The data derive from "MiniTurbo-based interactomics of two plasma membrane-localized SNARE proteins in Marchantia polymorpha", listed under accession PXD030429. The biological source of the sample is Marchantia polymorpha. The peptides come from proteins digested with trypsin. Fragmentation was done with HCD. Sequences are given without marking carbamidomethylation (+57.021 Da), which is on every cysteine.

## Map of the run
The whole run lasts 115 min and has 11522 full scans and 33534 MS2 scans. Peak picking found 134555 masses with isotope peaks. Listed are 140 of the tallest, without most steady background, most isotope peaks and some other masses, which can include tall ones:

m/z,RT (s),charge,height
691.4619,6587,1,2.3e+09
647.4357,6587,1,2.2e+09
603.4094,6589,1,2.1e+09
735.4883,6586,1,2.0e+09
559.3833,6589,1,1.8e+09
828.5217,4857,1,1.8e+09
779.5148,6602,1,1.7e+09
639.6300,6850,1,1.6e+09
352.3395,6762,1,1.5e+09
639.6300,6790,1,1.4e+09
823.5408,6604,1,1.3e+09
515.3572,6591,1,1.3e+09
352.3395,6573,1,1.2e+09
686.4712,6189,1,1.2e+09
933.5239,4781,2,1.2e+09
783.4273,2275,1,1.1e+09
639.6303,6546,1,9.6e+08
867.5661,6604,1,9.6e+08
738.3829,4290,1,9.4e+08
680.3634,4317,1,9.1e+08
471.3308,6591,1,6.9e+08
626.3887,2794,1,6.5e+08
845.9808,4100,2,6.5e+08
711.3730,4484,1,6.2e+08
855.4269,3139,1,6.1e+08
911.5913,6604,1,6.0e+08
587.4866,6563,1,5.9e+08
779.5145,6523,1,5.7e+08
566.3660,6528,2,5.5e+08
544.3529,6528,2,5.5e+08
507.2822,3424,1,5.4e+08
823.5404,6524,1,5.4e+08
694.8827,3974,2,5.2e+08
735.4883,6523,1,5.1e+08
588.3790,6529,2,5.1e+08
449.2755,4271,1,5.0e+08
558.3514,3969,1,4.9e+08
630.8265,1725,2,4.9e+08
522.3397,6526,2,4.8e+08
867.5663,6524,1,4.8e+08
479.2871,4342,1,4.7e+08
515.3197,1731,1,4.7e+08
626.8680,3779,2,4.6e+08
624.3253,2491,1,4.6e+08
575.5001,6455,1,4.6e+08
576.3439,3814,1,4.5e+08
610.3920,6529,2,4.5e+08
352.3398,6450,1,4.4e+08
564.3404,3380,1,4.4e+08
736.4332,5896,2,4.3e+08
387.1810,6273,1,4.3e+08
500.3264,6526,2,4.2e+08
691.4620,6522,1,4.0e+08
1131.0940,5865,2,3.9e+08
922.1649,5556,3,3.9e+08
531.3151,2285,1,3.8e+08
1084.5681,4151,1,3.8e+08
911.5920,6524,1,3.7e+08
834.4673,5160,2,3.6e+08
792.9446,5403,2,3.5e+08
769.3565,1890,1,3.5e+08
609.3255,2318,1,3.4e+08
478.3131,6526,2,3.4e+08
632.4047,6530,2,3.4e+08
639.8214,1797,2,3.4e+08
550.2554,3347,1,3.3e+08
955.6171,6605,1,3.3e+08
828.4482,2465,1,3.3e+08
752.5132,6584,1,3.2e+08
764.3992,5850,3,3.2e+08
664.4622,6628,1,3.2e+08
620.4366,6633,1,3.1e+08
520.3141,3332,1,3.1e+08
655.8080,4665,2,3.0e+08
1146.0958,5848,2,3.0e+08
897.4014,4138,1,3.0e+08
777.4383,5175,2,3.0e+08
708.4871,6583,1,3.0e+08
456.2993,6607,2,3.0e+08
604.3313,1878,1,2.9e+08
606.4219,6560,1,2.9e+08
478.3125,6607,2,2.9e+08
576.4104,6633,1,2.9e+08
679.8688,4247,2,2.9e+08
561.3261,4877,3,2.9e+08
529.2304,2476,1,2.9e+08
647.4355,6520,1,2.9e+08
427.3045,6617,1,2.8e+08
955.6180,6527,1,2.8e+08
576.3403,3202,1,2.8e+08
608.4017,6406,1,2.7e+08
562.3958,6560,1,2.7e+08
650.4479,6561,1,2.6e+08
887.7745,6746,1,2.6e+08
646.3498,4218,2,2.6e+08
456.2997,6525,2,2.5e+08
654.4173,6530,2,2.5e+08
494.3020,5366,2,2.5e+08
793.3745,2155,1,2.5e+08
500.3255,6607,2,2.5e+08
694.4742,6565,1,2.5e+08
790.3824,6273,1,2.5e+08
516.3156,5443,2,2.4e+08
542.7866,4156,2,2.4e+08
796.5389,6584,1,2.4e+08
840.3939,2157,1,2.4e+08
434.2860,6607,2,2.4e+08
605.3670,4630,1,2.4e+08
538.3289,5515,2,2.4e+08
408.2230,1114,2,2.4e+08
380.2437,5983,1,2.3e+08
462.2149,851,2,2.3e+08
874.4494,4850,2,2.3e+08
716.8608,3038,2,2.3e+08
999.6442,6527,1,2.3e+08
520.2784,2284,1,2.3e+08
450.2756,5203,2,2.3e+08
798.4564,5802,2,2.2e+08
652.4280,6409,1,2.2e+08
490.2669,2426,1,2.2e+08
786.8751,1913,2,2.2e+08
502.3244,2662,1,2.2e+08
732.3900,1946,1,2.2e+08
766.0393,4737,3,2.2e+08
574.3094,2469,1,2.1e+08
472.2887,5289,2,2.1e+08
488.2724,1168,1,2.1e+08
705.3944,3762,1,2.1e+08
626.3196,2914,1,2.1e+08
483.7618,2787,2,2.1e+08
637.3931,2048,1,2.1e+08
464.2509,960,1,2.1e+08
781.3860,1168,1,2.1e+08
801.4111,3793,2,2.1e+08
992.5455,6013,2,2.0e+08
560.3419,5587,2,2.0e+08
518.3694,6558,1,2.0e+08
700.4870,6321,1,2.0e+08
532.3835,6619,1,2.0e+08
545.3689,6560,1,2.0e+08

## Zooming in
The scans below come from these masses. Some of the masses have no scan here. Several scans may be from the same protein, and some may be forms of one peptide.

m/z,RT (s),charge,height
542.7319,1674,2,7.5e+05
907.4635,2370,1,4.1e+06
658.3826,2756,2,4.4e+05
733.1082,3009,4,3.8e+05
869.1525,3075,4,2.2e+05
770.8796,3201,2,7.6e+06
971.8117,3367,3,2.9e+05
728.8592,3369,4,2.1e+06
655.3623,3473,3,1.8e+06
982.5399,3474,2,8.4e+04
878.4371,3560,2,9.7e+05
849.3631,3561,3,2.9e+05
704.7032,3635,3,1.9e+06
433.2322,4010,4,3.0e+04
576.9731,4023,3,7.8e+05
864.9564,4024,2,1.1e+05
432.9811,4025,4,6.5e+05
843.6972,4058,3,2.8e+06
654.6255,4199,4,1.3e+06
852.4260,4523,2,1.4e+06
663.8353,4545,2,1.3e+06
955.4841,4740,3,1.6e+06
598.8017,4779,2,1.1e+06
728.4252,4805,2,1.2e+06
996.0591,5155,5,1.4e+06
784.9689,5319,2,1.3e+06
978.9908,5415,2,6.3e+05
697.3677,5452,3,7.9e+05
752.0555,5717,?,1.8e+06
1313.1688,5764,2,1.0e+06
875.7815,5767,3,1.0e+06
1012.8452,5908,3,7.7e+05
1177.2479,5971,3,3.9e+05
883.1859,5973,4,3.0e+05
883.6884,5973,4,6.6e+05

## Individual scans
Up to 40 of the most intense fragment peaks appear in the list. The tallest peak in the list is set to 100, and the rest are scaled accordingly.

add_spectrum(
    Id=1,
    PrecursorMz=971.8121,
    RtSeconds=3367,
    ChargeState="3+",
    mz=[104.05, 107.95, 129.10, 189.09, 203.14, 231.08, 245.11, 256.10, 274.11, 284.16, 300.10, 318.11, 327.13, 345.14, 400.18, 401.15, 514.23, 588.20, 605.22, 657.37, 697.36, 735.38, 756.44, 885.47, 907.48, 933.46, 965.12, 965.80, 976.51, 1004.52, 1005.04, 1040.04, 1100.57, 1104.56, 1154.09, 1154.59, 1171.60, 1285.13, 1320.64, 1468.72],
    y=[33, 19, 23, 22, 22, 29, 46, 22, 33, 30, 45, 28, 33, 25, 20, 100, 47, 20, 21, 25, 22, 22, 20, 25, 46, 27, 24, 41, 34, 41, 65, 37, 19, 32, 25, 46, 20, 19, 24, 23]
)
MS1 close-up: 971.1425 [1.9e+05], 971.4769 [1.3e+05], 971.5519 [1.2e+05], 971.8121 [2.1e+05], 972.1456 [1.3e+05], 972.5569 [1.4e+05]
Putative peptide: DGTAMEVEAGPEKKPAEANTEVLSNPAR isolated at M+2
Certainty: highly likely, 90%
Ions assigned: 1154.59: y11-NH3+, 1004.52: y19++, 1040.04: y20++, 274.11: b3+, 104.05: Imm-M, 327.13: b4-H2O+, 1104.56: y21++, 885.47: y8+, 657.37: y6+, 345.14: b4+, 1154.09: y22++, 965.12: precursor-H2O+++, 1468.72: y14+, 256.10: b3-H2O+, 605.22: b6+, 1171.60: y11+, 756.44: y7+, 1285.13: b25++, 1100.57: y10+

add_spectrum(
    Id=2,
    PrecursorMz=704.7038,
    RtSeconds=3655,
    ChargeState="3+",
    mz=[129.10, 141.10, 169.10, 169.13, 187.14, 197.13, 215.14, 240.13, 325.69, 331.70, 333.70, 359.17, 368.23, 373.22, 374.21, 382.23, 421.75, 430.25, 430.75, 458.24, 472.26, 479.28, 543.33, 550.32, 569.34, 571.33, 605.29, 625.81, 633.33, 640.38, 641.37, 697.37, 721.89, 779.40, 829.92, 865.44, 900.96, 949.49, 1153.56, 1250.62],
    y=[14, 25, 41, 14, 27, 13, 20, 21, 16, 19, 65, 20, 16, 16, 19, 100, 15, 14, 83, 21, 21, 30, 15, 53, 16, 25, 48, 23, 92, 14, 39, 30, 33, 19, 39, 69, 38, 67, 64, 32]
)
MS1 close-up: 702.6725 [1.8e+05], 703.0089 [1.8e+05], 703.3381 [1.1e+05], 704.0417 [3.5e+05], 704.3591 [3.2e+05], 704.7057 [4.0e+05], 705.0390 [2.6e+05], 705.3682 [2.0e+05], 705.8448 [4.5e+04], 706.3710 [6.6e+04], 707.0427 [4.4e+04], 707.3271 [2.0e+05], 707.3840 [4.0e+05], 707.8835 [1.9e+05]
Putative peptide: LTPAATDVEDQRPTIEVTR
Certainty: highly likely, 90%
Ions assigned: 633.33: y17+++, 865.44: y15++, 949.49: y17++, 550.32: y9++, 829.92: y14++, 900.96: y16++, 721.89: y12++, 187.14: a2+, 240.13: PAA internal, 215.14: b2+, 779.40: y13++, 197.13: b2-H2O+

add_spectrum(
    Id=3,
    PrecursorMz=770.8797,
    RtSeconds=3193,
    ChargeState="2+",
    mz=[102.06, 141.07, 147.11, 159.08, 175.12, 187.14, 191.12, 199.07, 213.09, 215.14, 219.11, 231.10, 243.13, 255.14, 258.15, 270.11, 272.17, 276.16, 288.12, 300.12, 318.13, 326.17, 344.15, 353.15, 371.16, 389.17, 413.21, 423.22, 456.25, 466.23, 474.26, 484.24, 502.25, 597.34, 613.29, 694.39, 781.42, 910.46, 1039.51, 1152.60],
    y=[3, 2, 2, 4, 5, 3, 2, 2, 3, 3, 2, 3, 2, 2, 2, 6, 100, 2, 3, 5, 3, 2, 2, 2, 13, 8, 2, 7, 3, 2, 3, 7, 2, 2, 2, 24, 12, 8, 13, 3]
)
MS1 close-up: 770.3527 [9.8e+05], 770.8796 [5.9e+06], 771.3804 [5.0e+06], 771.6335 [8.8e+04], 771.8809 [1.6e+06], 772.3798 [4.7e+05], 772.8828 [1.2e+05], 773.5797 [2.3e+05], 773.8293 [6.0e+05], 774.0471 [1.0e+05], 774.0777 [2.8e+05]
Putative peptide: ASETIEESPPLDPR
Certainty: almost certain, 99%
Ions assigned: 272.17: y2+, 694.39: y6+, 1039.51: y9+, 371.16: b4-H2O+, 781.42: y7+, 910.46: y8+, 389.17: b4+, 423.22: PPLD internal, 484.24: b5-H2O+, 270.11: b3-H2O+, 300.12: SET-H2O internal, 175.12: y1+, 159.08: b2+, 213.09: DP internal, 474.26: a5+, 318.13: SET internal, 187.14: TI-CO internal, 102.06: Imm-E, 231.10: ET internal, 288.12: b3+, 1152.60: y10+, 215.14: TI internal, 597.34: y5+, 502.25: b5+, 326.17: PLD internal, 613.29: b6-H2O+, 243.13: IE internal, 141.07: b2-H2O+, 255.14: y2-NH3+

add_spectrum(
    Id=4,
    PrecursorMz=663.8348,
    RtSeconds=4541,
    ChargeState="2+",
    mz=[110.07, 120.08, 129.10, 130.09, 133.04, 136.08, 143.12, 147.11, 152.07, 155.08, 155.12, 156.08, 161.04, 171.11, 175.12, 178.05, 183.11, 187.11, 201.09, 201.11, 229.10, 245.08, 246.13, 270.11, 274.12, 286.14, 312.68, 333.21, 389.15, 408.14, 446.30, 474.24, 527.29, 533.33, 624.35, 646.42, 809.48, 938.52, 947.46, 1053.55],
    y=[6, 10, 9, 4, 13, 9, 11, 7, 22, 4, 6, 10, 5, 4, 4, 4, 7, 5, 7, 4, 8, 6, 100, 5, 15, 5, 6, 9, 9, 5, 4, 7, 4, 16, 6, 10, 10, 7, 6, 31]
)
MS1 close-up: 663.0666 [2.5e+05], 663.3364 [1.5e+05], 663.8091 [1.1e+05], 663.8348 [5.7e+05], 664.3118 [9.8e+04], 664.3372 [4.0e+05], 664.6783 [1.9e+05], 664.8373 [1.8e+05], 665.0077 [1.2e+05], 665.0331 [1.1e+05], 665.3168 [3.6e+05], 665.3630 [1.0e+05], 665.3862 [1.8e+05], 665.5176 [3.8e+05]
Putative peptide: CIDEYISLSVK
Certainty: almost certain, 99%
Ions assigned: 246.13: a2+, 1053.55: y9+, 533.33: y5+, 274.12: b2+, 133.04: a1+, 809.48: y7+, 646.42: y6+, 136.08: Imm-Y, 333.21: y3+, 389.15: b3+, 129.10: y1-H2O+, 938.52: y8+, 147.11: y1+, 245.08: DE internal, 408.14: DEY internal, 187.11: SV internal, 446.30: y4+, 130.09: y1-NH3+

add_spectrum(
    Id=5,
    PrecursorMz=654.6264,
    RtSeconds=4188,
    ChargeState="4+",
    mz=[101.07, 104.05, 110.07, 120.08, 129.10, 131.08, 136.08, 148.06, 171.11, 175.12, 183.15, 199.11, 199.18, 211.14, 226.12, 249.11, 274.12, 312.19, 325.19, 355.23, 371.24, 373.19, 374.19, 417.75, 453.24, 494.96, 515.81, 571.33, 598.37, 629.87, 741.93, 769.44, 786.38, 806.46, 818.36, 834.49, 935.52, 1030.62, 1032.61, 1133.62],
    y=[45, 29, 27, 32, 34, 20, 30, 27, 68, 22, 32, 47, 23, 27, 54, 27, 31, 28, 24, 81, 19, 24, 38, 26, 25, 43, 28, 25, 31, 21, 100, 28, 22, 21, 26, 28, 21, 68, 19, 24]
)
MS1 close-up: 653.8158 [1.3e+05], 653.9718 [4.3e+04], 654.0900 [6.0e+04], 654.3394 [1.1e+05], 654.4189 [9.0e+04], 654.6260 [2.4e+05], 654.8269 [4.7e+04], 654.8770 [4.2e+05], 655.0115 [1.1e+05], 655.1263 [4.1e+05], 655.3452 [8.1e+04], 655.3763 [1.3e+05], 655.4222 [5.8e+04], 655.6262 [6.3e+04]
Putative peptide: TPLLAREPSPAPQVQPVHVVQPVR
Certainty: highly likely, 90%
Ions assigned: 741.93: y13++, 171.11: a2+, 1030.62: y9+, 226.12: PQ internal, 199.11: b2+, 101.07: Imm-Q, 494.96: y13+++, 183.15: PL-CO internal, 598.37: y5+, 515.81: y9++, 834.49: y7+, 312.19: b3+, 211.14: PL internal, 110.07: Imm-H, 417.75: y7++, 571.33: y10-NH3++, 453.24: PQVQ internal, 1133.62: b11+, 325.19: PQV internal, 175.12: y1+, 806.46: y22+++, 371.24: y3+

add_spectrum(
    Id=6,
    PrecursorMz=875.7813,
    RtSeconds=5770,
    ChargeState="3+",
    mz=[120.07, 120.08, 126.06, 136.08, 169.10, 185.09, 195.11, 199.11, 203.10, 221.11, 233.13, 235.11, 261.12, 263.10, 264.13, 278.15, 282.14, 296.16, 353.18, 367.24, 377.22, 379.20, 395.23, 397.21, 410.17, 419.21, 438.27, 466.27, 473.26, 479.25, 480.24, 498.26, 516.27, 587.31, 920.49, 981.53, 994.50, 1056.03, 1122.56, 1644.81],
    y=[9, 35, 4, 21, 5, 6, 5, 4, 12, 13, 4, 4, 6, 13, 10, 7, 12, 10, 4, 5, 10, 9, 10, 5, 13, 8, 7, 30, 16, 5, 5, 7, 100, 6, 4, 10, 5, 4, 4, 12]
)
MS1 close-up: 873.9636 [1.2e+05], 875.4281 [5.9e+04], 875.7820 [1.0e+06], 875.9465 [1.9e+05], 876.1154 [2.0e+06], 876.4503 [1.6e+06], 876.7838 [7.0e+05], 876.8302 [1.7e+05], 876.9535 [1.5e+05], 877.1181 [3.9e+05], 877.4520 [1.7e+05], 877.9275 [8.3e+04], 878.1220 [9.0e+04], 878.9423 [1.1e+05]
Putative peptide: FDFISDIRPSVFGYPPSIAPPTTT
Certainty: highly likely, 90%
Ions assigned: 516.27: y5+, 120.08: Imm-F, 466.27: PPSIA internal, 136.08: Imm-Y, 263.10: b2+, 410.17: b3+, 221.11: y2+, 282.14: PPS internal, 203.10: y2-H2O+, 1644.81: b14+, 395.23: PPSI internal, 264.13: PPS-H2O internal, 296.16: PPT internal, 981.53: y10+, 120.07: y1+, 419.21: y4+, 278.15: PPT-H2O internal, 498.26: y5-H2O+, 261.12: YP internal, 185.09: PS internal, 587.31: y6+, 994.50: b8+, 195.11: PP internal, 169.10: AP internal, 397.21: PPTT internal, 199.11: PT internal, 235.11: a2+, 233.13: YP-CO internal

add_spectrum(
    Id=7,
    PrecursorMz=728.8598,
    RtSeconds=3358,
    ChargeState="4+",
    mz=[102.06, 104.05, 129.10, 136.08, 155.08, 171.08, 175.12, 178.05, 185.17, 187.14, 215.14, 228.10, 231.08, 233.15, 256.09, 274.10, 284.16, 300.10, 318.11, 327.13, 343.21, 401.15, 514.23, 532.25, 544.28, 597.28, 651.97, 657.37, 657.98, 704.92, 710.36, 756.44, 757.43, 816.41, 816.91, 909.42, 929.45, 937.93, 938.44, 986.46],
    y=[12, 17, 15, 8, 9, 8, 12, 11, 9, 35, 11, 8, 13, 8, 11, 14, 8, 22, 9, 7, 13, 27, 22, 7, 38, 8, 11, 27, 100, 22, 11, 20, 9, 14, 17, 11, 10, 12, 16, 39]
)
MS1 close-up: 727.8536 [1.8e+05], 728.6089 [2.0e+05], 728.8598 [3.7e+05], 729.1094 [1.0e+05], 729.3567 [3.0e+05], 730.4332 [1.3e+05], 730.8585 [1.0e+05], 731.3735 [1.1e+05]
Putative peptide: DGTAMEVEAGPEKKPAEANTEVLSNPAR isolated at M+1
Certainty: about even, 60%
Ions assigned: 544.28: y5+, 657.37: y6+, 756.44: y7+, 104.05: Imm-M, 274.10: b3+, 343.21: y3+, 175.12: y1+, 102.06: Imm-E, 256.09: b3-H2O+, 327.13: b4-H2O+

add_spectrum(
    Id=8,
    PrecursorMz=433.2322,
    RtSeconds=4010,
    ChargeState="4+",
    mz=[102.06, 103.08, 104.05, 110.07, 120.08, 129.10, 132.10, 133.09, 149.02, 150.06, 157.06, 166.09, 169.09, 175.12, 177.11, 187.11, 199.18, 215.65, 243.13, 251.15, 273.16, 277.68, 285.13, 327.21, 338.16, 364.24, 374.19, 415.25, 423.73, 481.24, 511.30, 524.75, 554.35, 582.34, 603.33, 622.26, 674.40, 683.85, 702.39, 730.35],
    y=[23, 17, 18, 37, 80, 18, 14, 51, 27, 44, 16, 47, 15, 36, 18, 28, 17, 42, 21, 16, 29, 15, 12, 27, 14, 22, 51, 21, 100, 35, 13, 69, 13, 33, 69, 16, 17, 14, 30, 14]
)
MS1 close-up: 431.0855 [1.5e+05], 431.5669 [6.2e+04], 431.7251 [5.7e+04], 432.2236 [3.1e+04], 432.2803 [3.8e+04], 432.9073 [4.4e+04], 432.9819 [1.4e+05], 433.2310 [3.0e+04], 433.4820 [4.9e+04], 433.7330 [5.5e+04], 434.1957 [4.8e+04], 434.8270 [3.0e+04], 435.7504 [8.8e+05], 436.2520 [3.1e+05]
Putative peptide: LLHFAVSDVSDDVRR isolated at M+1
Certainty: almost certain, 99%
Ions assigned: 423.73: y7++, 120.08: Imm-F, 524.75: y9++, 374.19: y6++, 215.65: y3++, 110.07: Imm-H, 175.12: y1+, 481.24: y8++, 582.34: b5+, 273.16: y4++, 187.11: VS internal, 364.24: b3+, 199.18: a2+, 251.15: LH internal, 730.35: y6-NH3+, 511.30: b4+, 554.35: a5+, 285.13: HF internal

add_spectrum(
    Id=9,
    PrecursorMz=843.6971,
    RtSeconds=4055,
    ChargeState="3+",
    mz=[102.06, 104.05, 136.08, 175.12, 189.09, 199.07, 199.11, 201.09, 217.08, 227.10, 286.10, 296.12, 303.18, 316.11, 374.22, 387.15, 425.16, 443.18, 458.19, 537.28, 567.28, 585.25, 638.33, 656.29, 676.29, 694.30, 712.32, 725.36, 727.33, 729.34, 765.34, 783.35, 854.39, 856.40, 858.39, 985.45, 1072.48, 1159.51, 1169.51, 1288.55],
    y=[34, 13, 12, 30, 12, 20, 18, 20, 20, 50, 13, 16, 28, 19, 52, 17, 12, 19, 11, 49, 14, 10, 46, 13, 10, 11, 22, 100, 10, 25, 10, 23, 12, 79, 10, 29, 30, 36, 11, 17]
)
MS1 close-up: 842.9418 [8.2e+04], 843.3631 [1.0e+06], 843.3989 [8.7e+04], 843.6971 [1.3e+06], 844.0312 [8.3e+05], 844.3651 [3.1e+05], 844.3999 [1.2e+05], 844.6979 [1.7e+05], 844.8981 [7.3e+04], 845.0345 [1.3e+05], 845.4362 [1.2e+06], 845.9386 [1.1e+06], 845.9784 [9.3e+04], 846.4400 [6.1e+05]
Putative peptide: ESPEPTAAAEDAAESSEMSTYAQR isolated at M+1
Certainty: almost certain, 99%
Ions assigned: 725.36: y6+, 856.40: y7+, 374.22: y3+, 227.10: PE internal, 537.28: y4+, 638.33: y5+, 1159.51: y10+, 102.06: a1+, 175.12: y1+, 1072.48: y9+, 985.45: y8+, 303.18: y2+, 783.35: b8+, 712.32: b7+, 199.07: b2-H2O+, 201.09: AE internal, 217.08: b2+, 316.11: AED internal, 443.18: b4+, 199.11: PT internal, 387.15: AAED internal, 1288.55: y11+, 296.12: b3-H2O+, 567.28: PEPTAA internal, 104.05: Imm-M, 189.09: a2+, 136.08: Imm-Y, 854.39: b9+, 694.30: b7-H2O+, 765.34: b8-H2O+

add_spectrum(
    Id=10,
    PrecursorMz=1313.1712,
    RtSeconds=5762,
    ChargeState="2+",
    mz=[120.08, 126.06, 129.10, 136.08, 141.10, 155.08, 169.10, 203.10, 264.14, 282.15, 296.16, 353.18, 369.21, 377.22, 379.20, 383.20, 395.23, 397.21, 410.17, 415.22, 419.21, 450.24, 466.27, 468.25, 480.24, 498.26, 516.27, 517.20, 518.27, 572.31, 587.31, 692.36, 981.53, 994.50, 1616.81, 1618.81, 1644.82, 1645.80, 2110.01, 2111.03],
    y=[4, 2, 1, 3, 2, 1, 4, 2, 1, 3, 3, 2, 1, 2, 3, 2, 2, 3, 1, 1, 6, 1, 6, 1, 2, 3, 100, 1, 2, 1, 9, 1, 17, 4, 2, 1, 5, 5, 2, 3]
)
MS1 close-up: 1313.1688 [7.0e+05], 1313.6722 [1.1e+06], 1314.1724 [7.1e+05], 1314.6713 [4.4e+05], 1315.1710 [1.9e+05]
The same neutral mass as scan 6, at another charge and at about the same time. The peaks in common include scan 6's b3+, b8+, b14+, y4+, y5+, y6+ and y10+.
Putative peptide: FDFISDIRPSVFGYPPSIAPPTTT
Certainty: highly likely, 90%
Ions assigned: 516.27: y5+, 981.53: y10+, 587.31: y6+, 419.21: y4+, 466.27: PPSIA internal, 1644.82: b14+, 994.50: b8+, 120.08: Imm-F, 169.10: AP internal, 498.26: y5-H2O+, 282.15: PPS internal, 136.08: Imm-Y, 397.21: PPTT internal, 296.16: PPT internal, 203.10: y2-H2O+, 141.10: AP-CO internal, 395.23: PPSI internal, 1616.81: a14+, 264.14: PPS-H2O internal, 410.17: b3+, 369.21: PSIA internal

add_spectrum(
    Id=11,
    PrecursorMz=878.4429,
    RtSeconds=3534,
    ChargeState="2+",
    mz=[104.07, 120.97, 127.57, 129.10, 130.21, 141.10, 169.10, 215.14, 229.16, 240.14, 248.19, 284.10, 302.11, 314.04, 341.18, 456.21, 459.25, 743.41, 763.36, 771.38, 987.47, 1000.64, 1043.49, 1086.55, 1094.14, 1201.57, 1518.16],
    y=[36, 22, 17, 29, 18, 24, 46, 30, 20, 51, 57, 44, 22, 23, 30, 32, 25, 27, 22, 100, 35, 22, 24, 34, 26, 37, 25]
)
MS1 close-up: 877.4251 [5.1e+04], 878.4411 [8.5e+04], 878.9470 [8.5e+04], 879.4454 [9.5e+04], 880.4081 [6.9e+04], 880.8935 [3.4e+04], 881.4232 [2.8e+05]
Putative peptide: LTPAATDVEDQRPTIE
Certainty: highly likely, 90%
Ions assigned: 771.38: y14++, 240.14: PAA internal, 1201.57: y10+, 987.47: y8+, 1086.55: y9+, 456.21: PAATD internal, 341.18: TPAA internal, 215.14: b2+, 743.41: y6+, 459.25: y4+

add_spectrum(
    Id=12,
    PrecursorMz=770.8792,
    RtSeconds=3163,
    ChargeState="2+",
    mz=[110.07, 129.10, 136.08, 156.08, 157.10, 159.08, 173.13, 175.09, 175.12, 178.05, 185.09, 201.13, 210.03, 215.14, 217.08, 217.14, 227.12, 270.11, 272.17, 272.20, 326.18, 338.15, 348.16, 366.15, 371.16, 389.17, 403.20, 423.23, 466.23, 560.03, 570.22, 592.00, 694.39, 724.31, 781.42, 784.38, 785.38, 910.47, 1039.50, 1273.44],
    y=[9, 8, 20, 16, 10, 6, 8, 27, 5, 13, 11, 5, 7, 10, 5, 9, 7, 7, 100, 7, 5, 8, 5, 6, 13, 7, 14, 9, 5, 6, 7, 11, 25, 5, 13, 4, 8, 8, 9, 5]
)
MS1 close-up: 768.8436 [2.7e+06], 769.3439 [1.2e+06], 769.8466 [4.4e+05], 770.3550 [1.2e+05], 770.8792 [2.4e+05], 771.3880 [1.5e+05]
The same precursor as scan 3. Recurring here: scan 3's b2+, b4+, y1+, y2+, y6+, y7+, y8+ and y9+.
Putative peptide: ASETIEESPPLDPR
Certainty: almost certain, 99%
Ions assigned: 272.17: y2+, 694.39: y6+, 371.16: b4-H2O+, 781.42: y7+, 185.09: SP internal, 157.10: SP-CO internal, 215.14: TI internal, 423.23: PPLD internal, 1039.50: y9+, 910.47: y8+, 270.11: b3-H2O+, 389.17: b4+, 159.08: b2+, 175.12: y1+, 217.08: SE internal

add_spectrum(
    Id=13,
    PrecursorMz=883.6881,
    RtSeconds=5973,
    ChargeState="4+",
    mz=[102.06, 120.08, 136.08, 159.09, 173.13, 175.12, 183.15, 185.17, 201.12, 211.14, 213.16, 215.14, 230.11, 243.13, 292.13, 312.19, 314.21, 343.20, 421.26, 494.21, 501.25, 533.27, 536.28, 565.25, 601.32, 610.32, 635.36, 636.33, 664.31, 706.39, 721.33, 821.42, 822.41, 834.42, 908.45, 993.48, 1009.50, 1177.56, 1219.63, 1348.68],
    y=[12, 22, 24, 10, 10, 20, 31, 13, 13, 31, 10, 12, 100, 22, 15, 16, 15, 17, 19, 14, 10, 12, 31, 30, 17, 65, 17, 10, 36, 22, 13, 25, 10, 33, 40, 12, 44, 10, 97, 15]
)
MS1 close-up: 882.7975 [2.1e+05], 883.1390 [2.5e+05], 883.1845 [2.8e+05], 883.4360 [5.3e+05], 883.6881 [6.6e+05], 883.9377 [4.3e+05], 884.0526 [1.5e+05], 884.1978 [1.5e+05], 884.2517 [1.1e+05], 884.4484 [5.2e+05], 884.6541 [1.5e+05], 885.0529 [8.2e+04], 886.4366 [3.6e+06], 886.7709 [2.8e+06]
Putative peptide: YGAAMAVGISCAGTASSEAISLLEPLTSDAVDFVR isolated at M+2
Certainty: highly likely, 90%
Ions assigned: 230.11: AGT internal, 1219.63: y11+, 610.32: y11++, 1009.50: y9+, 908.45: y8+, 664.31: b7+, 834.42: b9+, 183.15: PL-CO internal, 536.28: y4+, 211.14: PL internal, 565.25: b6+, 821.42: y7+, 136.08: Imm-Y, 706.39: y6+, 120.08: Imm-F, 243.13: LE internal, 175.12: y1+, 421.26: y3+, 601.32: y11-H2O++, 635.36: y5+, 312.19: PLT internal, 314.21: ISL internal, 1348.68: y12+, 292.13: b3+, 494.21: b5+, 201.12: IS internal, 721.33: b8+, 215.14: LT internal, 102.06: Imm-E, 173.13: IS-CO internal

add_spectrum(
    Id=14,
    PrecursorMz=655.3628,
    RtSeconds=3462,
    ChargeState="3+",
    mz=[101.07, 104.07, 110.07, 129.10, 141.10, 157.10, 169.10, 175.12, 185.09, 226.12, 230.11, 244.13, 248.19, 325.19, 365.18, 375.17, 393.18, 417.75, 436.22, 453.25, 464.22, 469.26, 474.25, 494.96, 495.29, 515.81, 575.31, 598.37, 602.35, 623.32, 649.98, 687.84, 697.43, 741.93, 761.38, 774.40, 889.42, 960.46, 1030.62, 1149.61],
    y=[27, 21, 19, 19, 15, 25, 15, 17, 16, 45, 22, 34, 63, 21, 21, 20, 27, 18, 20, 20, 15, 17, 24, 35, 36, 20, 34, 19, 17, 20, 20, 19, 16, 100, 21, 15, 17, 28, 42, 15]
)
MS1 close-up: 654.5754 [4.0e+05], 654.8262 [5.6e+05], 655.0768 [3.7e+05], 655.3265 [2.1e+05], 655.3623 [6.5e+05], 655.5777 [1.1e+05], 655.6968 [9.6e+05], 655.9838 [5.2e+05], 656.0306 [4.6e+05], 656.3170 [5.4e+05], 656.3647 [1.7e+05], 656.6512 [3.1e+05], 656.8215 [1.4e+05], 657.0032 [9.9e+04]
Against scan 5, this peptide measures about 651.41 Da lighter. Recurring here: scan 5's y1+, y5+, y7++, y9+, y9++ and y13++.
Putative peptide: EPSPAPQVQPVHVVQPVR
Certainty: highly likely, 90%
Ions assigned: 741.93: y13++, 1030.62: y9+, 101.07: Imm-Q, 393.18: b4-H2O+, 325.19: PQV internal, 453.25: PQVQ internal, 515.81: y9++, 110.07: Imm-H, 598.37: y5+, 417.75: y7++, 175.12: y1+, 697.43: y6+, 464.22: b5-H2O+
Apparently also in the isolation window: QSTQFETAIADGDKPAMR, 3+, precursor 655.98. Ions: 474.25: y4+, 602.35: y5+, 774.40: y7+, 889.42: y8+, 960.46: y9+

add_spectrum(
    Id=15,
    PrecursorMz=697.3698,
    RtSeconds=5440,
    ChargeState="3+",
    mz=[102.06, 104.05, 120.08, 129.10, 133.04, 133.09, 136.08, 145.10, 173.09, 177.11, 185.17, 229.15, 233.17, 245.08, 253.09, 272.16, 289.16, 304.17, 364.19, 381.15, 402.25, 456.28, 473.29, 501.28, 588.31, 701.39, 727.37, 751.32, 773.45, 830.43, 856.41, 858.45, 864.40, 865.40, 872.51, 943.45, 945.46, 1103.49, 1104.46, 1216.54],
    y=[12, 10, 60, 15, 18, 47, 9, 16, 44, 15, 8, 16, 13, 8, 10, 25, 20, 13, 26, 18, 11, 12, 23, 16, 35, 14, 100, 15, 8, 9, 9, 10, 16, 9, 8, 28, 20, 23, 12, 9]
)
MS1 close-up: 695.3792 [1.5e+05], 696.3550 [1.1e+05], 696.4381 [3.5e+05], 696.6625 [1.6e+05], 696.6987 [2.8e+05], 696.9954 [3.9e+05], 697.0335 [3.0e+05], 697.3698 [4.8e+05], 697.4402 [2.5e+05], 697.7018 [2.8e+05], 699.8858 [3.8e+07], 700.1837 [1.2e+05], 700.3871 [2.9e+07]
Putative peptide: TAVLALGFVLCSEPEQTPR isolated at M+2
Certainty: almost certain, 99%
Ions assigned: 727.37: y6+, 120.08: Imm-F, 173.09: b2+, 943.45: y8+, 364.19: y6++, 272.16: b3+, 1103.49: y9+, 133.04: Imm-C(cam), 501.28: y4+, 145.10: a2+, 304.17: GFV internal, 456.28: b5+, 102.06: Imm-E, 1216.54: y10+, 856.41: y7+, 773.45: b8+, 872.51: b9+

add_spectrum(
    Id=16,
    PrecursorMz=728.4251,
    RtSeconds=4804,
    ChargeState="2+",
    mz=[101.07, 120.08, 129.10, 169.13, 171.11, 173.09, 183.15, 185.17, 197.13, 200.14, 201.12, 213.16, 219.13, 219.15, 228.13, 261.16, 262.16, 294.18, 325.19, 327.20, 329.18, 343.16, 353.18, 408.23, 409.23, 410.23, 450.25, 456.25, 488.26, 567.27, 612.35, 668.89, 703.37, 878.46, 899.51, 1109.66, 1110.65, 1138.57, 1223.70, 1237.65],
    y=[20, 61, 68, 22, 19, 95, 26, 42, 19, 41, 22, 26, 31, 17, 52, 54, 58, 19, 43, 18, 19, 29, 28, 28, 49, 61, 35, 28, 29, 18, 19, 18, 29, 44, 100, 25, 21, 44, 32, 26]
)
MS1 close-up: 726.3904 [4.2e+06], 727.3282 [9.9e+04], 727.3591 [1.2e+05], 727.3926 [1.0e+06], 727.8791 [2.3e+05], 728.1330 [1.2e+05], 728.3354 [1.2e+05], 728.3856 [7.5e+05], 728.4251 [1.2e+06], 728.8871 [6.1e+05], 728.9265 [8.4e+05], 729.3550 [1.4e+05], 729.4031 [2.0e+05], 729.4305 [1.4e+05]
Putative peptide: LKGILSGETPINLT
Certainty: more likely than not, 65%
Ions assigned: 899.51: b9+, 1223.70: b12+, 1109.66: b11+, 329.18: y3-H2O+, 612.35: b12++, 668.89: b13++

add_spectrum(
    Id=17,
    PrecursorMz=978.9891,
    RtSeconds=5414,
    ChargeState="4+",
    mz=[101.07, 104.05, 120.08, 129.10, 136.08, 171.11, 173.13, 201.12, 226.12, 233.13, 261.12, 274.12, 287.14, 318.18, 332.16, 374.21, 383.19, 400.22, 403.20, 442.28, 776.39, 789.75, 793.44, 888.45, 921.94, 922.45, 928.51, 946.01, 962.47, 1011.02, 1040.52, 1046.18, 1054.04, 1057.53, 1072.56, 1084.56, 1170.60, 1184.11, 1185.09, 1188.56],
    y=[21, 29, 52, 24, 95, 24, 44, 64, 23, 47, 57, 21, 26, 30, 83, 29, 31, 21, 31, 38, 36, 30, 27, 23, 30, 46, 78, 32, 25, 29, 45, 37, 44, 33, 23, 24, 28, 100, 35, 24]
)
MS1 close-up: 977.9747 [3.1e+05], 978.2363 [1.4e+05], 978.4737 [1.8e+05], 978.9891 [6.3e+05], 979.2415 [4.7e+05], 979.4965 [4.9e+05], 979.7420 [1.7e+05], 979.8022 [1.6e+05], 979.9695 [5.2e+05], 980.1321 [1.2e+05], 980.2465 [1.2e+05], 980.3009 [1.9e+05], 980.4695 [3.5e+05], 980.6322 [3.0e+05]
Putative peptide: SLMAPYLPQN[Deamidated]GTGGASPYSEGGALYALGLIHANHGEGIK
Certainty: about even, 45%
Alternatives: SLMAPYLPQNGTGGASPYSEGGALYALGLIHANHGEGIK isolated at M+1, less likely, 15%
Either deamidation, or the instrument picked a heavier isotope.
Ions assigned for the first candidate: 1184.11: y23++, 136.08: Imm-Y, 332.16: b3+, 201.12: b2+, 261.12: PY internal, 233.13: PY-CO internal, 1054.04: y21++, 173.13: a2+, 776.39: b7+, 1057.53: y10-H2O+, 946.01: y19++, 403.20: b4+, 789.75: y23+++, 104.05: Imm-M, 374.21: PYL internal, 962.47: y9+, 171.11: LG internal, 129.10: y1-H2O+, 226.12: PQ internal, 101.07: Imm-Q

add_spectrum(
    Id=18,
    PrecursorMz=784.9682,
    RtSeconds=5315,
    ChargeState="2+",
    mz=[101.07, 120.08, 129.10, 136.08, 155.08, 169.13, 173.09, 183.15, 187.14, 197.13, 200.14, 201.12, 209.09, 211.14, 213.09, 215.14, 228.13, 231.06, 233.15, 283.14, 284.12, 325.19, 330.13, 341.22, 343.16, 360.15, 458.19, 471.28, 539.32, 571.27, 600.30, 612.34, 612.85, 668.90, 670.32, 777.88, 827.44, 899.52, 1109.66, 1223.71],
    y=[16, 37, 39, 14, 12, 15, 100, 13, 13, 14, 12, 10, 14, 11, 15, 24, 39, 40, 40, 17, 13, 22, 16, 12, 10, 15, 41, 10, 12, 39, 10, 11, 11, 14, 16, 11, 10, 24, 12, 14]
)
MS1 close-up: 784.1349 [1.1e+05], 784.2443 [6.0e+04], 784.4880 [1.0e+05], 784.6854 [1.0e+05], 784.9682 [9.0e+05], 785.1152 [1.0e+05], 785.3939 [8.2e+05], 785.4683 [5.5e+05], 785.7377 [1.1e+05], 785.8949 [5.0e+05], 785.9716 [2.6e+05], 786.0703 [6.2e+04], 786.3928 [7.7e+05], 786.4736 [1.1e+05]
Putative peptide: LKGILSGETPINLTL
Certainty: more likely than not, 80%
Ions assigned: 233.15: y2+, 899.52: b9+, 215.14: y2-H2O+, 668.90: b13++, 1223.71: b12+, 1109.66: b11+, 612.34: b12++

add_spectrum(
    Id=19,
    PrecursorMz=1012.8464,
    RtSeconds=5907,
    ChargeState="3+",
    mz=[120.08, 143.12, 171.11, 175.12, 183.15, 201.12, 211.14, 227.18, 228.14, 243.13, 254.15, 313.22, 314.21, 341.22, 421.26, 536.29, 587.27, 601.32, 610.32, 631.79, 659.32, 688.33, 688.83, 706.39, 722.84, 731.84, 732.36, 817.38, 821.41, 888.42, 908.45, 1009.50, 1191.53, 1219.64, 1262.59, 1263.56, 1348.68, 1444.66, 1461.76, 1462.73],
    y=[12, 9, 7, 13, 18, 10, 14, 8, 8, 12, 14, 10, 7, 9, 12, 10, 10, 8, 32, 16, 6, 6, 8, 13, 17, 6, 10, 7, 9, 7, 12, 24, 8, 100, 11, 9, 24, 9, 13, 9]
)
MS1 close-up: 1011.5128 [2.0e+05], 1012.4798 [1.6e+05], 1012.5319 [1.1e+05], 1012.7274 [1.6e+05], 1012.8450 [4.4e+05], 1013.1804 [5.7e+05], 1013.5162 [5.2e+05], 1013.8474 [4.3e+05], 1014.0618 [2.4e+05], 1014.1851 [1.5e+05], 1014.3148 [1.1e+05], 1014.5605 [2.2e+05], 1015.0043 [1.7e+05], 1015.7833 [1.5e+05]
Putative peptide: AVGISCAGTASSEAISLLEPLTSDAVDFVR
Certainty: almost certain, 99%
Ions assigned: 1219.64: y11+, 610.32: y11++, 1009.50: y9+, 1348.68: y12+, 183.15: PL-CO internal, 211.14: PL internal, 175.12: y1+, 706.39: y6+, 1461.76: y13+, 421.26: y3+, 243.13: LE internal, 120.08: Imm-F, 908.45: y8+, 536.29: y4+, 201.12: IS internal, 313.22: a4+, 821.41: y7+, 143.12: a2+, 341.22: b4+, 227.18: LL internal, 601.32: y11-H2O++, 228.14: b3+, 1191.53: b13+, 171.11: b2+, 817.38: b9+, 314.21: ISL internal, 888.42: b10+, 659.32: b7+

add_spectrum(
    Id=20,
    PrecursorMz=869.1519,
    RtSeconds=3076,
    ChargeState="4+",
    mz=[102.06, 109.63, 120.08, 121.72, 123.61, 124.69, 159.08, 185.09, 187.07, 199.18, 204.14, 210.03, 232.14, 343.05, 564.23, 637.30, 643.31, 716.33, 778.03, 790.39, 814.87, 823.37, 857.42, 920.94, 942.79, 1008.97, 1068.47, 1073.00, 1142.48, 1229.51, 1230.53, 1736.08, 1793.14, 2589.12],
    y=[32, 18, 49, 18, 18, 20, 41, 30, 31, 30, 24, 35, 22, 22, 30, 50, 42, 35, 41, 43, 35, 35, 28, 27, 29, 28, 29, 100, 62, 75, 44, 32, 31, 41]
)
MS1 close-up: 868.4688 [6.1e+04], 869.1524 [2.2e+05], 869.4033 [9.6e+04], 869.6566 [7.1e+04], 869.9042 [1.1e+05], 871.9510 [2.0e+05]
Putative peptide: DAAGKGHVLGGSSPGHADVGSSAEVSGDFNETTSSGK isolated at M+1
Certainty: about even, 60%
Ions assigned: 1073.00: b24++, 1229.51: y12+, 1142.48: y11+, 637.30: b7+, 120.08: Imm-F, 159.08: a2+, 823.37: y8+, 102.06: Imm-E, 187.07: b2+, 185.09: SP internal, 857.42: b19++, 920.94: b21-NH3++, 204.14: y2+

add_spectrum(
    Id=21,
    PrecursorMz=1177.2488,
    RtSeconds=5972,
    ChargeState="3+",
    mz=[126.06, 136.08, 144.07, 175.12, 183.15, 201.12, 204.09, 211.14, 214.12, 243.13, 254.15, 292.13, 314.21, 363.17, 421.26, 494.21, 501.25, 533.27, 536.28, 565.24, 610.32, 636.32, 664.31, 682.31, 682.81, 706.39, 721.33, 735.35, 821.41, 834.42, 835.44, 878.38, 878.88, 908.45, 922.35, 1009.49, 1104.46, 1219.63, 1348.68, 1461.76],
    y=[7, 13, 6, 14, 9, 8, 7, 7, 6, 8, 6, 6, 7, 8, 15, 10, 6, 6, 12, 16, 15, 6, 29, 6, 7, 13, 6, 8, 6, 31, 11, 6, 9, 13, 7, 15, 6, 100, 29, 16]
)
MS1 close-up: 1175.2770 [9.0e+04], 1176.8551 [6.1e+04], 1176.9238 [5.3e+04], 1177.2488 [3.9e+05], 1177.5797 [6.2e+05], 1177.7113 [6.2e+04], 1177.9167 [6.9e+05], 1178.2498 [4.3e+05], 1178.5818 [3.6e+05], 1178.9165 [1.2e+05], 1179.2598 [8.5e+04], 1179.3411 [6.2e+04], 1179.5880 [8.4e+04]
Relative to scan 19, this peptide measures about 493.21 Da heavier. Recurring here: that scan's y6+, y7+, y8+, y9+, y11+, y11++, y12+ and y13+. Moved by the same mass: that scan's b2+ to 664.31 (b7+ here), b3+ to 721.33 (b8+ here), b4+ to 834.42 (b9+ here).
Putative peptide: YGAAMAVGISCAGTASSEAISLLEPLTSDAVDFVR
Certainty: almost certain, 99%
Ions assigned: 1219.63: y11+, 834.42: b9+, 1348.68: y12+, 664.31: b7+, 565.24: b6+, 1461.76: y13+, 1009.49: y9+, 610.32: y11++, 421.26: y3+, 175.12: y1+, 908.45: y8+, 706.39: y6+, 136.08: Imm-Y, 536.28: y4+, 494.21: b5+, 183.15: PL-CO internal, 201.12: IS internal, 243.13: LE internal, 363.17: b4+, 314.21: ISL internal, 211.14: PL internal, 636.32: a7+, 292.13: b3+, 821.41: y7+, 721.33: b8+

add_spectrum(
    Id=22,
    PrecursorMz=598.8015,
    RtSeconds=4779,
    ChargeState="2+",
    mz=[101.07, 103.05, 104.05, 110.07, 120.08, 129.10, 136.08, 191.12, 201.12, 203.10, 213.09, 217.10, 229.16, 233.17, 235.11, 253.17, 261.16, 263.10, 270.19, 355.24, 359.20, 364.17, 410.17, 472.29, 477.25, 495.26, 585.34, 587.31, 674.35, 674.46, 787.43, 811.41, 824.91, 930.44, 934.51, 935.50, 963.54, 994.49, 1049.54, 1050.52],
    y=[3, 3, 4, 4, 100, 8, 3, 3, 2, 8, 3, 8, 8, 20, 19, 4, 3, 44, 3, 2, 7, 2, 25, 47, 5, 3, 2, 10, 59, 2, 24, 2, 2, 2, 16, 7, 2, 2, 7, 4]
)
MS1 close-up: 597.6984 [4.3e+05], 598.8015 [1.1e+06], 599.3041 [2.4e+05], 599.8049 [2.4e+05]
Compared with scan 6, this peptide measures about 1428.73 Da lighter. The peaks in common include that scan's b2+, b3+ and b8+.
Putative peptide: FDFISDIRPS
Certainty: almost certain, 99%
Ions assigned: 120.08: Imm-F, 674.35: y6+, 472.29: y4+, 263.10: b2+, 410.17: b3+, 787.43: y7+, 233.17: FI-CO internal, 235.11: a2+, 934.51: y8+, 587.31: y5+, 203.10: y2+, 1049.54: y9+, 359.20: y3+, 270.19: IR internal, 261.16: FI internal, 201.12: IS internal, 994.49: b8+

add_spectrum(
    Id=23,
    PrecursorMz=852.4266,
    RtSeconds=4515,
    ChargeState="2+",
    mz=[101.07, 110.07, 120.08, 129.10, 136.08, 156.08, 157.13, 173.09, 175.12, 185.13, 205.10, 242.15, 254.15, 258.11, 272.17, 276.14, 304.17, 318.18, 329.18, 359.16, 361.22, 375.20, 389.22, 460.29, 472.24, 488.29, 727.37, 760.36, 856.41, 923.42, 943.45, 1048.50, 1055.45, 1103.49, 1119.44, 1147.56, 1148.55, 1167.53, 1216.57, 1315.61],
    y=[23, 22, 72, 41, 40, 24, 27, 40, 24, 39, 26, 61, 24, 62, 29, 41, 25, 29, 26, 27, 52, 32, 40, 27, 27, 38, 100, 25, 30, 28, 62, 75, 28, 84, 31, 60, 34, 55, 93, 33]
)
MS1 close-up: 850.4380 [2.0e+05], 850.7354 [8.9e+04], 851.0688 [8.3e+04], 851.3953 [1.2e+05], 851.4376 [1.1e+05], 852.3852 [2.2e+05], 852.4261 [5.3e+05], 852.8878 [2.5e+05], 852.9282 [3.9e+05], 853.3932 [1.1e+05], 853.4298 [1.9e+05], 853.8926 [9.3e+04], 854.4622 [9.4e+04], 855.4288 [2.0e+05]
Putative peptide: ALGFVLCSEPEQTPR
Certainty: almost certain, 99%
Ions assigned: 727.37: y6+, 1216.57: y10+, 1103.49: y9+, 120.08: Imm-F, 943.45: y8+, 258.11: EQ internal, 242.15: b3+, 361.22: a4+, 389.22: b4+, 185.13: b2+, 488.29: b5+, 1315.61: y11+, 856.41: y7+, 272.17: y2+, 318.18: LGF internal, 157.13: a2+, 359.16: EQT internal, 460.29: a5+, 205.10: GF internal, 304.17: GFV internal, 760.36: y13++, 175.12: y1+, 101.07: Imm-Q

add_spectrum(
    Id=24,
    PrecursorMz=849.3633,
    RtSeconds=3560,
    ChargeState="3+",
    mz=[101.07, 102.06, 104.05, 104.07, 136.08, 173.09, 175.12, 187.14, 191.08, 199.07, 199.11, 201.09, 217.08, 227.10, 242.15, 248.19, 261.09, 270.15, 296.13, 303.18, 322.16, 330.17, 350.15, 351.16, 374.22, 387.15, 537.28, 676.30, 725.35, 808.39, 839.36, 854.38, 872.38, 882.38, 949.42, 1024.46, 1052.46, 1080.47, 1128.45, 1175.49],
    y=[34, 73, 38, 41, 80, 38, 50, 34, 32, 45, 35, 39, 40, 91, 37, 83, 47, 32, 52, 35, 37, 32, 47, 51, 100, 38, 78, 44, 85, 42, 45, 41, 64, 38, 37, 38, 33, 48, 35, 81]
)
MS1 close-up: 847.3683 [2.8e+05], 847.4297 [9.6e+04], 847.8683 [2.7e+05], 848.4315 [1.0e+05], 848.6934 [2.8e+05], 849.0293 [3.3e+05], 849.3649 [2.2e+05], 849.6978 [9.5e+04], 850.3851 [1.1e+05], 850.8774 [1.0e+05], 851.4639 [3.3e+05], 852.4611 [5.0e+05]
Putative peptide: ESPEPTAAAEDAAESSEM[Oxidation]STYAQR isolated at M+2
Certainty: highly likely, 90%
Ions assigned: 374.22: y3+, 227.10: PE internal, 725.35: y6+, 1175.49: y10+, 136.08: Imm-Y, 537.28: y4+, 102.06: a1+, 872.38: y7+, 296.13: b3-H2O+, 175.12: y1+, 199.07: b2-H2O+, 808.39: y7-CH4SO+, 854.38: b9+, 217.08: b2+, 201.09: AE internal, 387.15: AAED internal, 104.05: Imm-M, 173.09: TA internal, 303.18: y2+, 199.11: PT internal, 101.07: Imm-Q, 270.15: PTA internal

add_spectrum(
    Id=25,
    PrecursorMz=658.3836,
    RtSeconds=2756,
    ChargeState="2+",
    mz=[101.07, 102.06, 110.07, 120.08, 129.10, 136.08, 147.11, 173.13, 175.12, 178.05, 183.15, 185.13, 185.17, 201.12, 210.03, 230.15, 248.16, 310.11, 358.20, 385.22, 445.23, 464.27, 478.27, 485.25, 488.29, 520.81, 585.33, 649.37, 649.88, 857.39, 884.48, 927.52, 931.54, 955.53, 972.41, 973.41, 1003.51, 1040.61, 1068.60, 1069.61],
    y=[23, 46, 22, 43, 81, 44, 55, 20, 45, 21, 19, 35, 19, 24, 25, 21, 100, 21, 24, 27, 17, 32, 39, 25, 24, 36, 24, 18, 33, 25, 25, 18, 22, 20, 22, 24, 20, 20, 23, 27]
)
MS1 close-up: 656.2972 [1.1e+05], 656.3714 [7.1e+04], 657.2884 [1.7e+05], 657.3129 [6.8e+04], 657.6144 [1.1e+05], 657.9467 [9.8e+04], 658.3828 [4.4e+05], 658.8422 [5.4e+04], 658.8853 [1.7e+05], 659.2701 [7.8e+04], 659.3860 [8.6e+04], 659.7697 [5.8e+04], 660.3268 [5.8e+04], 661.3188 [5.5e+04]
Putative peptide: RLDKLEEAITK
Certainty: more likely than not, 80%
Ions assigned: 248.16: y2+, 129.10: y1-H2O+, 147.11: y1+, 102.06: Imm-E, 478.27: b8++, 649.88: precursor-NH3++, 1069.61: b9+ M+1, 385.22: b3+, 884.48: b7+, 585.33: b10++, 1068.60: b9+, 931.54: y8+, 230.15: y2-H2O+, 1040.61: a9+, 955.53: b8+, 649.37: precursor-H2O++

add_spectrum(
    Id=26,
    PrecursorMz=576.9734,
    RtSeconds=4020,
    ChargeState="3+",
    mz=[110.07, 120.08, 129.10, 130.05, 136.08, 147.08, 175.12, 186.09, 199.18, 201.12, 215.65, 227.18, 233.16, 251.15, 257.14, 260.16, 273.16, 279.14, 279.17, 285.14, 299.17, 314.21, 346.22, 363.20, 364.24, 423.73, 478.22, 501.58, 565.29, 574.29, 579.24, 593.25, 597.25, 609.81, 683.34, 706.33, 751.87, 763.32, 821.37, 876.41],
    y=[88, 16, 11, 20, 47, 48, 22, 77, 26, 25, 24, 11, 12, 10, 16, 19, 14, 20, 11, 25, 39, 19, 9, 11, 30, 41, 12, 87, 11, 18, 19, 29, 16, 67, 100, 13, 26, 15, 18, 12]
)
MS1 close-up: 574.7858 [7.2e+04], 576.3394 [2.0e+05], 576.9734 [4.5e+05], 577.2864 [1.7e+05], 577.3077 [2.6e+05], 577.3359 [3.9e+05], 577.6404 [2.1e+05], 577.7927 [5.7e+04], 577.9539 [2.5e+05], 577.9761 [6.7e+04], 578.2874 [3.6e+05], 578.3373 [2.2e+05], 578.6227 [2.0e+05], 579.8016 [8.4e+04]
Putative peptide: LLHFAVSDVSDDVRR
Certainty: almost certain, 99%
Ions assigned: 683.34: y12++, 110.07: Imm-H, 501.58: y13+++, 609.81: y11++, 423.73: y7++, 364.24: b3+, 199.18: a2+, 751.87: y13++, 285.14: HF internal, 215.65: y3++, 175.12: y1+, 574.29: y10++, 120.08: Imm-F, 257.14: HF-CO internal, 273.16: y4++, 227.18: b2+, 251.15: LH internal, 346.22: b3-H2O+
Apparently also in the isolation window: YKTIEIYDIDDSTR, 3+, precursor 577.95. Ions: 363.20: y3+, 478.22: y4+, 593.25: y5+, 706.33: y6+, 821.37: y7+

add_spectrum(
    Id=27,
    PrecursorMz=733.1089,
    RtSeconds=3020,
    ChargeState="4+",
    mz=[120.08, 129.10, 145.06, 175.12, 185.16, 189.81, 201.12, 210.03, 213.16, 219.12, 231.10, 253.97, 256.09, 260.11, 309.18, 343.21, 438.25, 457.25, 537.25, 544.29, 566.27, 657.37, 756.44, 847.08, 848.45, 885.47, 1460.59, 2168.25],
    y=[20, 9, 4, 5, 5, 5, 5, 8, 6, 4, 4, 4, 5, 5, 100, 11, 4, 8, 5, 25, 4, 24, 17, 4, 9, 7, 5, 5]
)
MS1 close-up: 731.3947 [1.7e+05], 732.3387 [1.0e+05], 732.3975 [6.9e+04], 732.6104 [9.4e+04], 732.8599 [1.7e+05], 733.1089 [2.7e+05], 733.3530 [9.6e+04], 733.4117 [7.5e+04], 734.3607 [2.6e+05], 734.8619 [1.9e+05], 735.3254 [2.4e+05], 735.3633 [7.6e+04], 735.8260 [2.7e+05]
Putative peptide: DGTAM[Oxidation]EVEAGPEKKPAEANTEVLSNPAR isolated at M+2
Certainty: highly likely, 90%
Ions assigned: 544.29: y5+, 657.37: y6+, 756.44: y7+, 343.21: y3+, 457.25: y4+, 175.12: y1+, 256.09: b3-H2O+, 145.06: a2+

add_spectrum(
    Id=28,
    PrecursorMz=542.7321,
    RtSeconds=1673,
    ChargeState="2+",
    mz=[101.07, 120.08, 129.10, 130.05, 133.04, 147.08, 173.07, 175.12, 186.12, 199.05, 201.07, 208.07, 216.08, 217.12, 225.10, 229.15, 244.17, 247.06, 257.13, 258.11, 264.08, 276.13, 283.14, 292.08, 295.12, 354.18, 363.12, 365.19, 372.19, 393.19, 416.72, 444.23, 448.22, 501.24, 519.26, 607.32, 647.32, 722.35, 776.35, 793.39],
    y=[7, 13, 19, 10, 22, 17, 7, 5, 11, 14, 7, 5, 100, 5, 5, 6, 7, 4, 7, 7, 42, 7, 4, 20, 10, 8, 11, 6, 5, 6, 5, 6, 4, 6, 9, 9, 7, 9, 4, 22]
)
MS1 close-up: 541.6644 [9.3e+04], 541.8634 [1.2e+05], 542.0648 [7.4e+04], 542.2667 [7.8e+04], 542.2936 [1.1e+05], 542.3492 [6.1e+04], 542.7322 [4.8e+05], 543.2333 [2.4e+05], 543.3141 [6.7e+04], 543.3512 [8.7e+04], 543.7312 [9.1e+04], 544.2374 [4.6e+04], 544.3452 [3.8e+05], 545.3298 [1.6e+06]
Putative peptide: CMADGKFQQ
Certainty: almost certain, 99%
Ions assigned: 264.08: a2+, 793.39: y7+, 133.04: a1+, 292.08: b2+, 147.08: y1+, 120.08: Imm-F, 363.12: b3+, 130.05: y1-NH3+, 722.35: y6+, 607.32: y5+, 258.11: y2-NH3+, 101.07: Imm-Q, 257.13: y2-H2O+, 372.19: ADGK internal, 448.22: DGKF internal, 776.35: y7-NH3+

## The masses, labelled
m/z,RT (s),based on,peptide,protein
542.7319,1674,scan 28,CMADGKFQQ,26S proteasome non-ATPase regulatory subunit 1 homolog (A0A176VH78)
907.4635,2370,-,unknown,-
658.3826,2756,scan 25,RLDKLEEAITK (uncertain),"26S proteasome non-ATPase regulatory subunit 1 homolog (A0A176VH78), if the peptide is right"
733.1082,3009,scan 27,DGTAM[Oxidation]EVEAGPEKKPAEANTEVLSNPAR isolated at M+2,26S proteasome non-ATPase regulatory subunit 1 homolog (A0A176VH78)
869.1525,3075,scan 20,DAAGKGHVLGGSSPGHADVGSSAEVSGDFNETTSSGK isolated at M+1 (uncertain),"26S proteasome non-ATPase regulatory subunit 1 homolog (A0A176VH78), if the peptide is right"
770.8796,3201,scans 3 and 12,ASETIEESPPLDPR,26S proteasome non-ATPase regulatory subunit 1 homolog (A0A176VH78)
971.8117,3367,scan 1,DGTAMEVEAGPEKKPAEANTEVLSNPAR isolated at M+2,26S proteasome non-ATPase regulatory subunit 1 homolog (A0A176VH78)
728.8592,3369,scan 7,DGTAMEVEAGPEKKPAEANTEVLSNPAR isolated at M+1 (uncertain),"26S proteasome non-ATPase regulatory subunit 1 homolog (A0A176VH78), if the peptide is right"
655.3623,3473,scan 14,EPSPAPQVQPVHVVQPVR,26S proteasome non-ATPase regulatory subunit 1 homolog (A0A176VH78)
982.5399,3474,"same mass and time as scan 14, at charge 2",EPSPAPQVQPVHVVQPVR,26S proteasome non-ATPase regulatory subunit 1 homolog (A0A176VH78)
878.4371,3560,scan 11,LTPAATDVEDQRPTIE,S1 motif domain-containing protein (A0A176WMU3)
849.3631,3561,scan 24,ESPEPTAAAEDAAESSEM[Oxidation]STYAQR isolated at M+2,26S proteasome non-ATPase regulatory subunit 1 homolog (A0A176VH78)
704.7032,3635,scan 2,LTPAATDVEDQRPTIEVTR,S1 motif domain-containing protein (A0A176WMU3)
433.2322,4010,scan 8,LLHFAVSDVSDDVRR isolated at M+1,26S proteasome non-ATPase regulatory subunit 1 homolog (A0A176VH78)
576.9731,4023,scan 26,LLHFAVSDVSDDVRR,26S proteasome non-ATPase regulatory subunit 1 homolog (A0A176VH78)
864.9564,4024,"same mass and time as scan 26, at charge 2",LLHFAVSDVSDDVRR,26S proteasome non-ATPase regulatory subunit 1 homolog (A0A176VH78)
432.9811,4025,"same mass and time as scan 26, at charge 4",LLHFAVSDVSDDVRR,26S proteasome non-ATPase regulatory subunit 1 homolog (A0A176VH78)
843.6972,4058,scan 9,ESPEPTAAAEDAAESSEMSTYAQR isolated at M+1,26S proteasome non-ATPase regulatory subunit 1 homolog (A0A176VH78)
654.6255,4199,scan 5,TPLLAREPSPAPQVQPVHVVQPVR,26S proteasome non-ATPase regulatory subunit 1 homolog (A0A176VH78)
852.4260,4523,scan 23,ALGFVLCSEPEQTPR,26S proteasome non-ATPase regulatory subunit 1 homolog (A0A176VH78)
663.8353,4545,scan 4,CIDEYISLSVK,26S proteasome non-ATPase regulatory subunit 1 homolog (A0A176VH78)
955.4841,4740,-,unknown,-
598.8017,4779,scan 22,FDFISDIRPS,26S proteasome non-ATPase regulatory subunit 1 homolog (A0A176VH78)
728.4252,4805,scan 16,LKGILSGETPINLT (uncertain),"26S proteasome non-ATPase regulatory subunit 1 homolog (A0A176VH78), if the peptide is right"
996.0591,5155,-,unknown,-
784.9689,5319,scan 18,LKGILSGETPINLTL (uncertain),"26S proteasome non-ATPase regulatory subunit 1 homolog (A0A176VH78), if the peptide is right"
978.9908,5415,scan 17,SLMAPYLPQN[Deamidated]GTGGASPYSEGGALYALGLIHANHGEGIK (only a guess),"26S proteasome non-ATPase regulatory subunit 1 homolog (A0A176VH78), if the peptide is right"
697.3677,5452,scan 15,TAVLALGFVLCSEPEQTPR isolated at M+2,26S proteasome non-ATPase regulatory subunit 1 homolog (A0A176VH78)
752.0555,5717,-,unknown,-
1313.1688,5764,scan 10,FDFISDIRPSVFGYPPSIAPPTTT,26S proteasome non-ATPase regulatory subunit 1 homolog (A0A176VH78)
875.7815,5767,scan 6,FDFISDIRPSVFGYPPSIAPPTTT,26S proteasome non-ATPase regulatory subunit 1 homolog (A0A176VH78)
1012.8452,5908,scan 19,AVGISCAGTASSEAISLLEPLTSDAVDFVR,26S proteasome non-ATPase regulatory subunit 1 homolog (A0A176VH78)
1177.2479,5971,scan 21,YGAAMAVGISCAGTASSEAISLLEPLTSDAVDFVR,26S proteasome non-ATPase regulatory subunit 1 homolog (A0A176VH78)
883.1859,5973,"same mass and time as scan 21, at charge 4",YGAAMAVGISCAGTASSEAISLLEPLTSDAVDFVR,26S proteasome non-ATPase regulatory subunit 1 homolog (A0A176VH78)
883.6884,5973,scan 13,YGAAMAVGISCAGTASSEAISLLEPLTSDAVDFVR isolated at M+2,26S proteasome non-ATPase regulatory subunit 1 homolog (A0A176VH78)

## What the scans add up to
- Scans 1, 3, 4, 5, 6, 8, 9, 10, 12, 13, 14, 15, 19, 21, 22, 23, 24, 26, 27 and 28: 14 peptides of 26S proteasome non-ATPase regulatory subunit 1 homolog (AXG93_2458s1040, A0A176VH78). These scans cover residues 157-181, 193-201, 379-426, 709-742, 757-791, 907-930 and 990-1017 of its 1105 residues. Scans 7, 16, 17, 18, 20 and 25 may belong here too.
- Scans 2 and 11: 2 peptides of S1 motif domain-containing protein (AXG93_4685s1050, A0A176WMU3). These scans cover residues 42-60 of its 275 residues.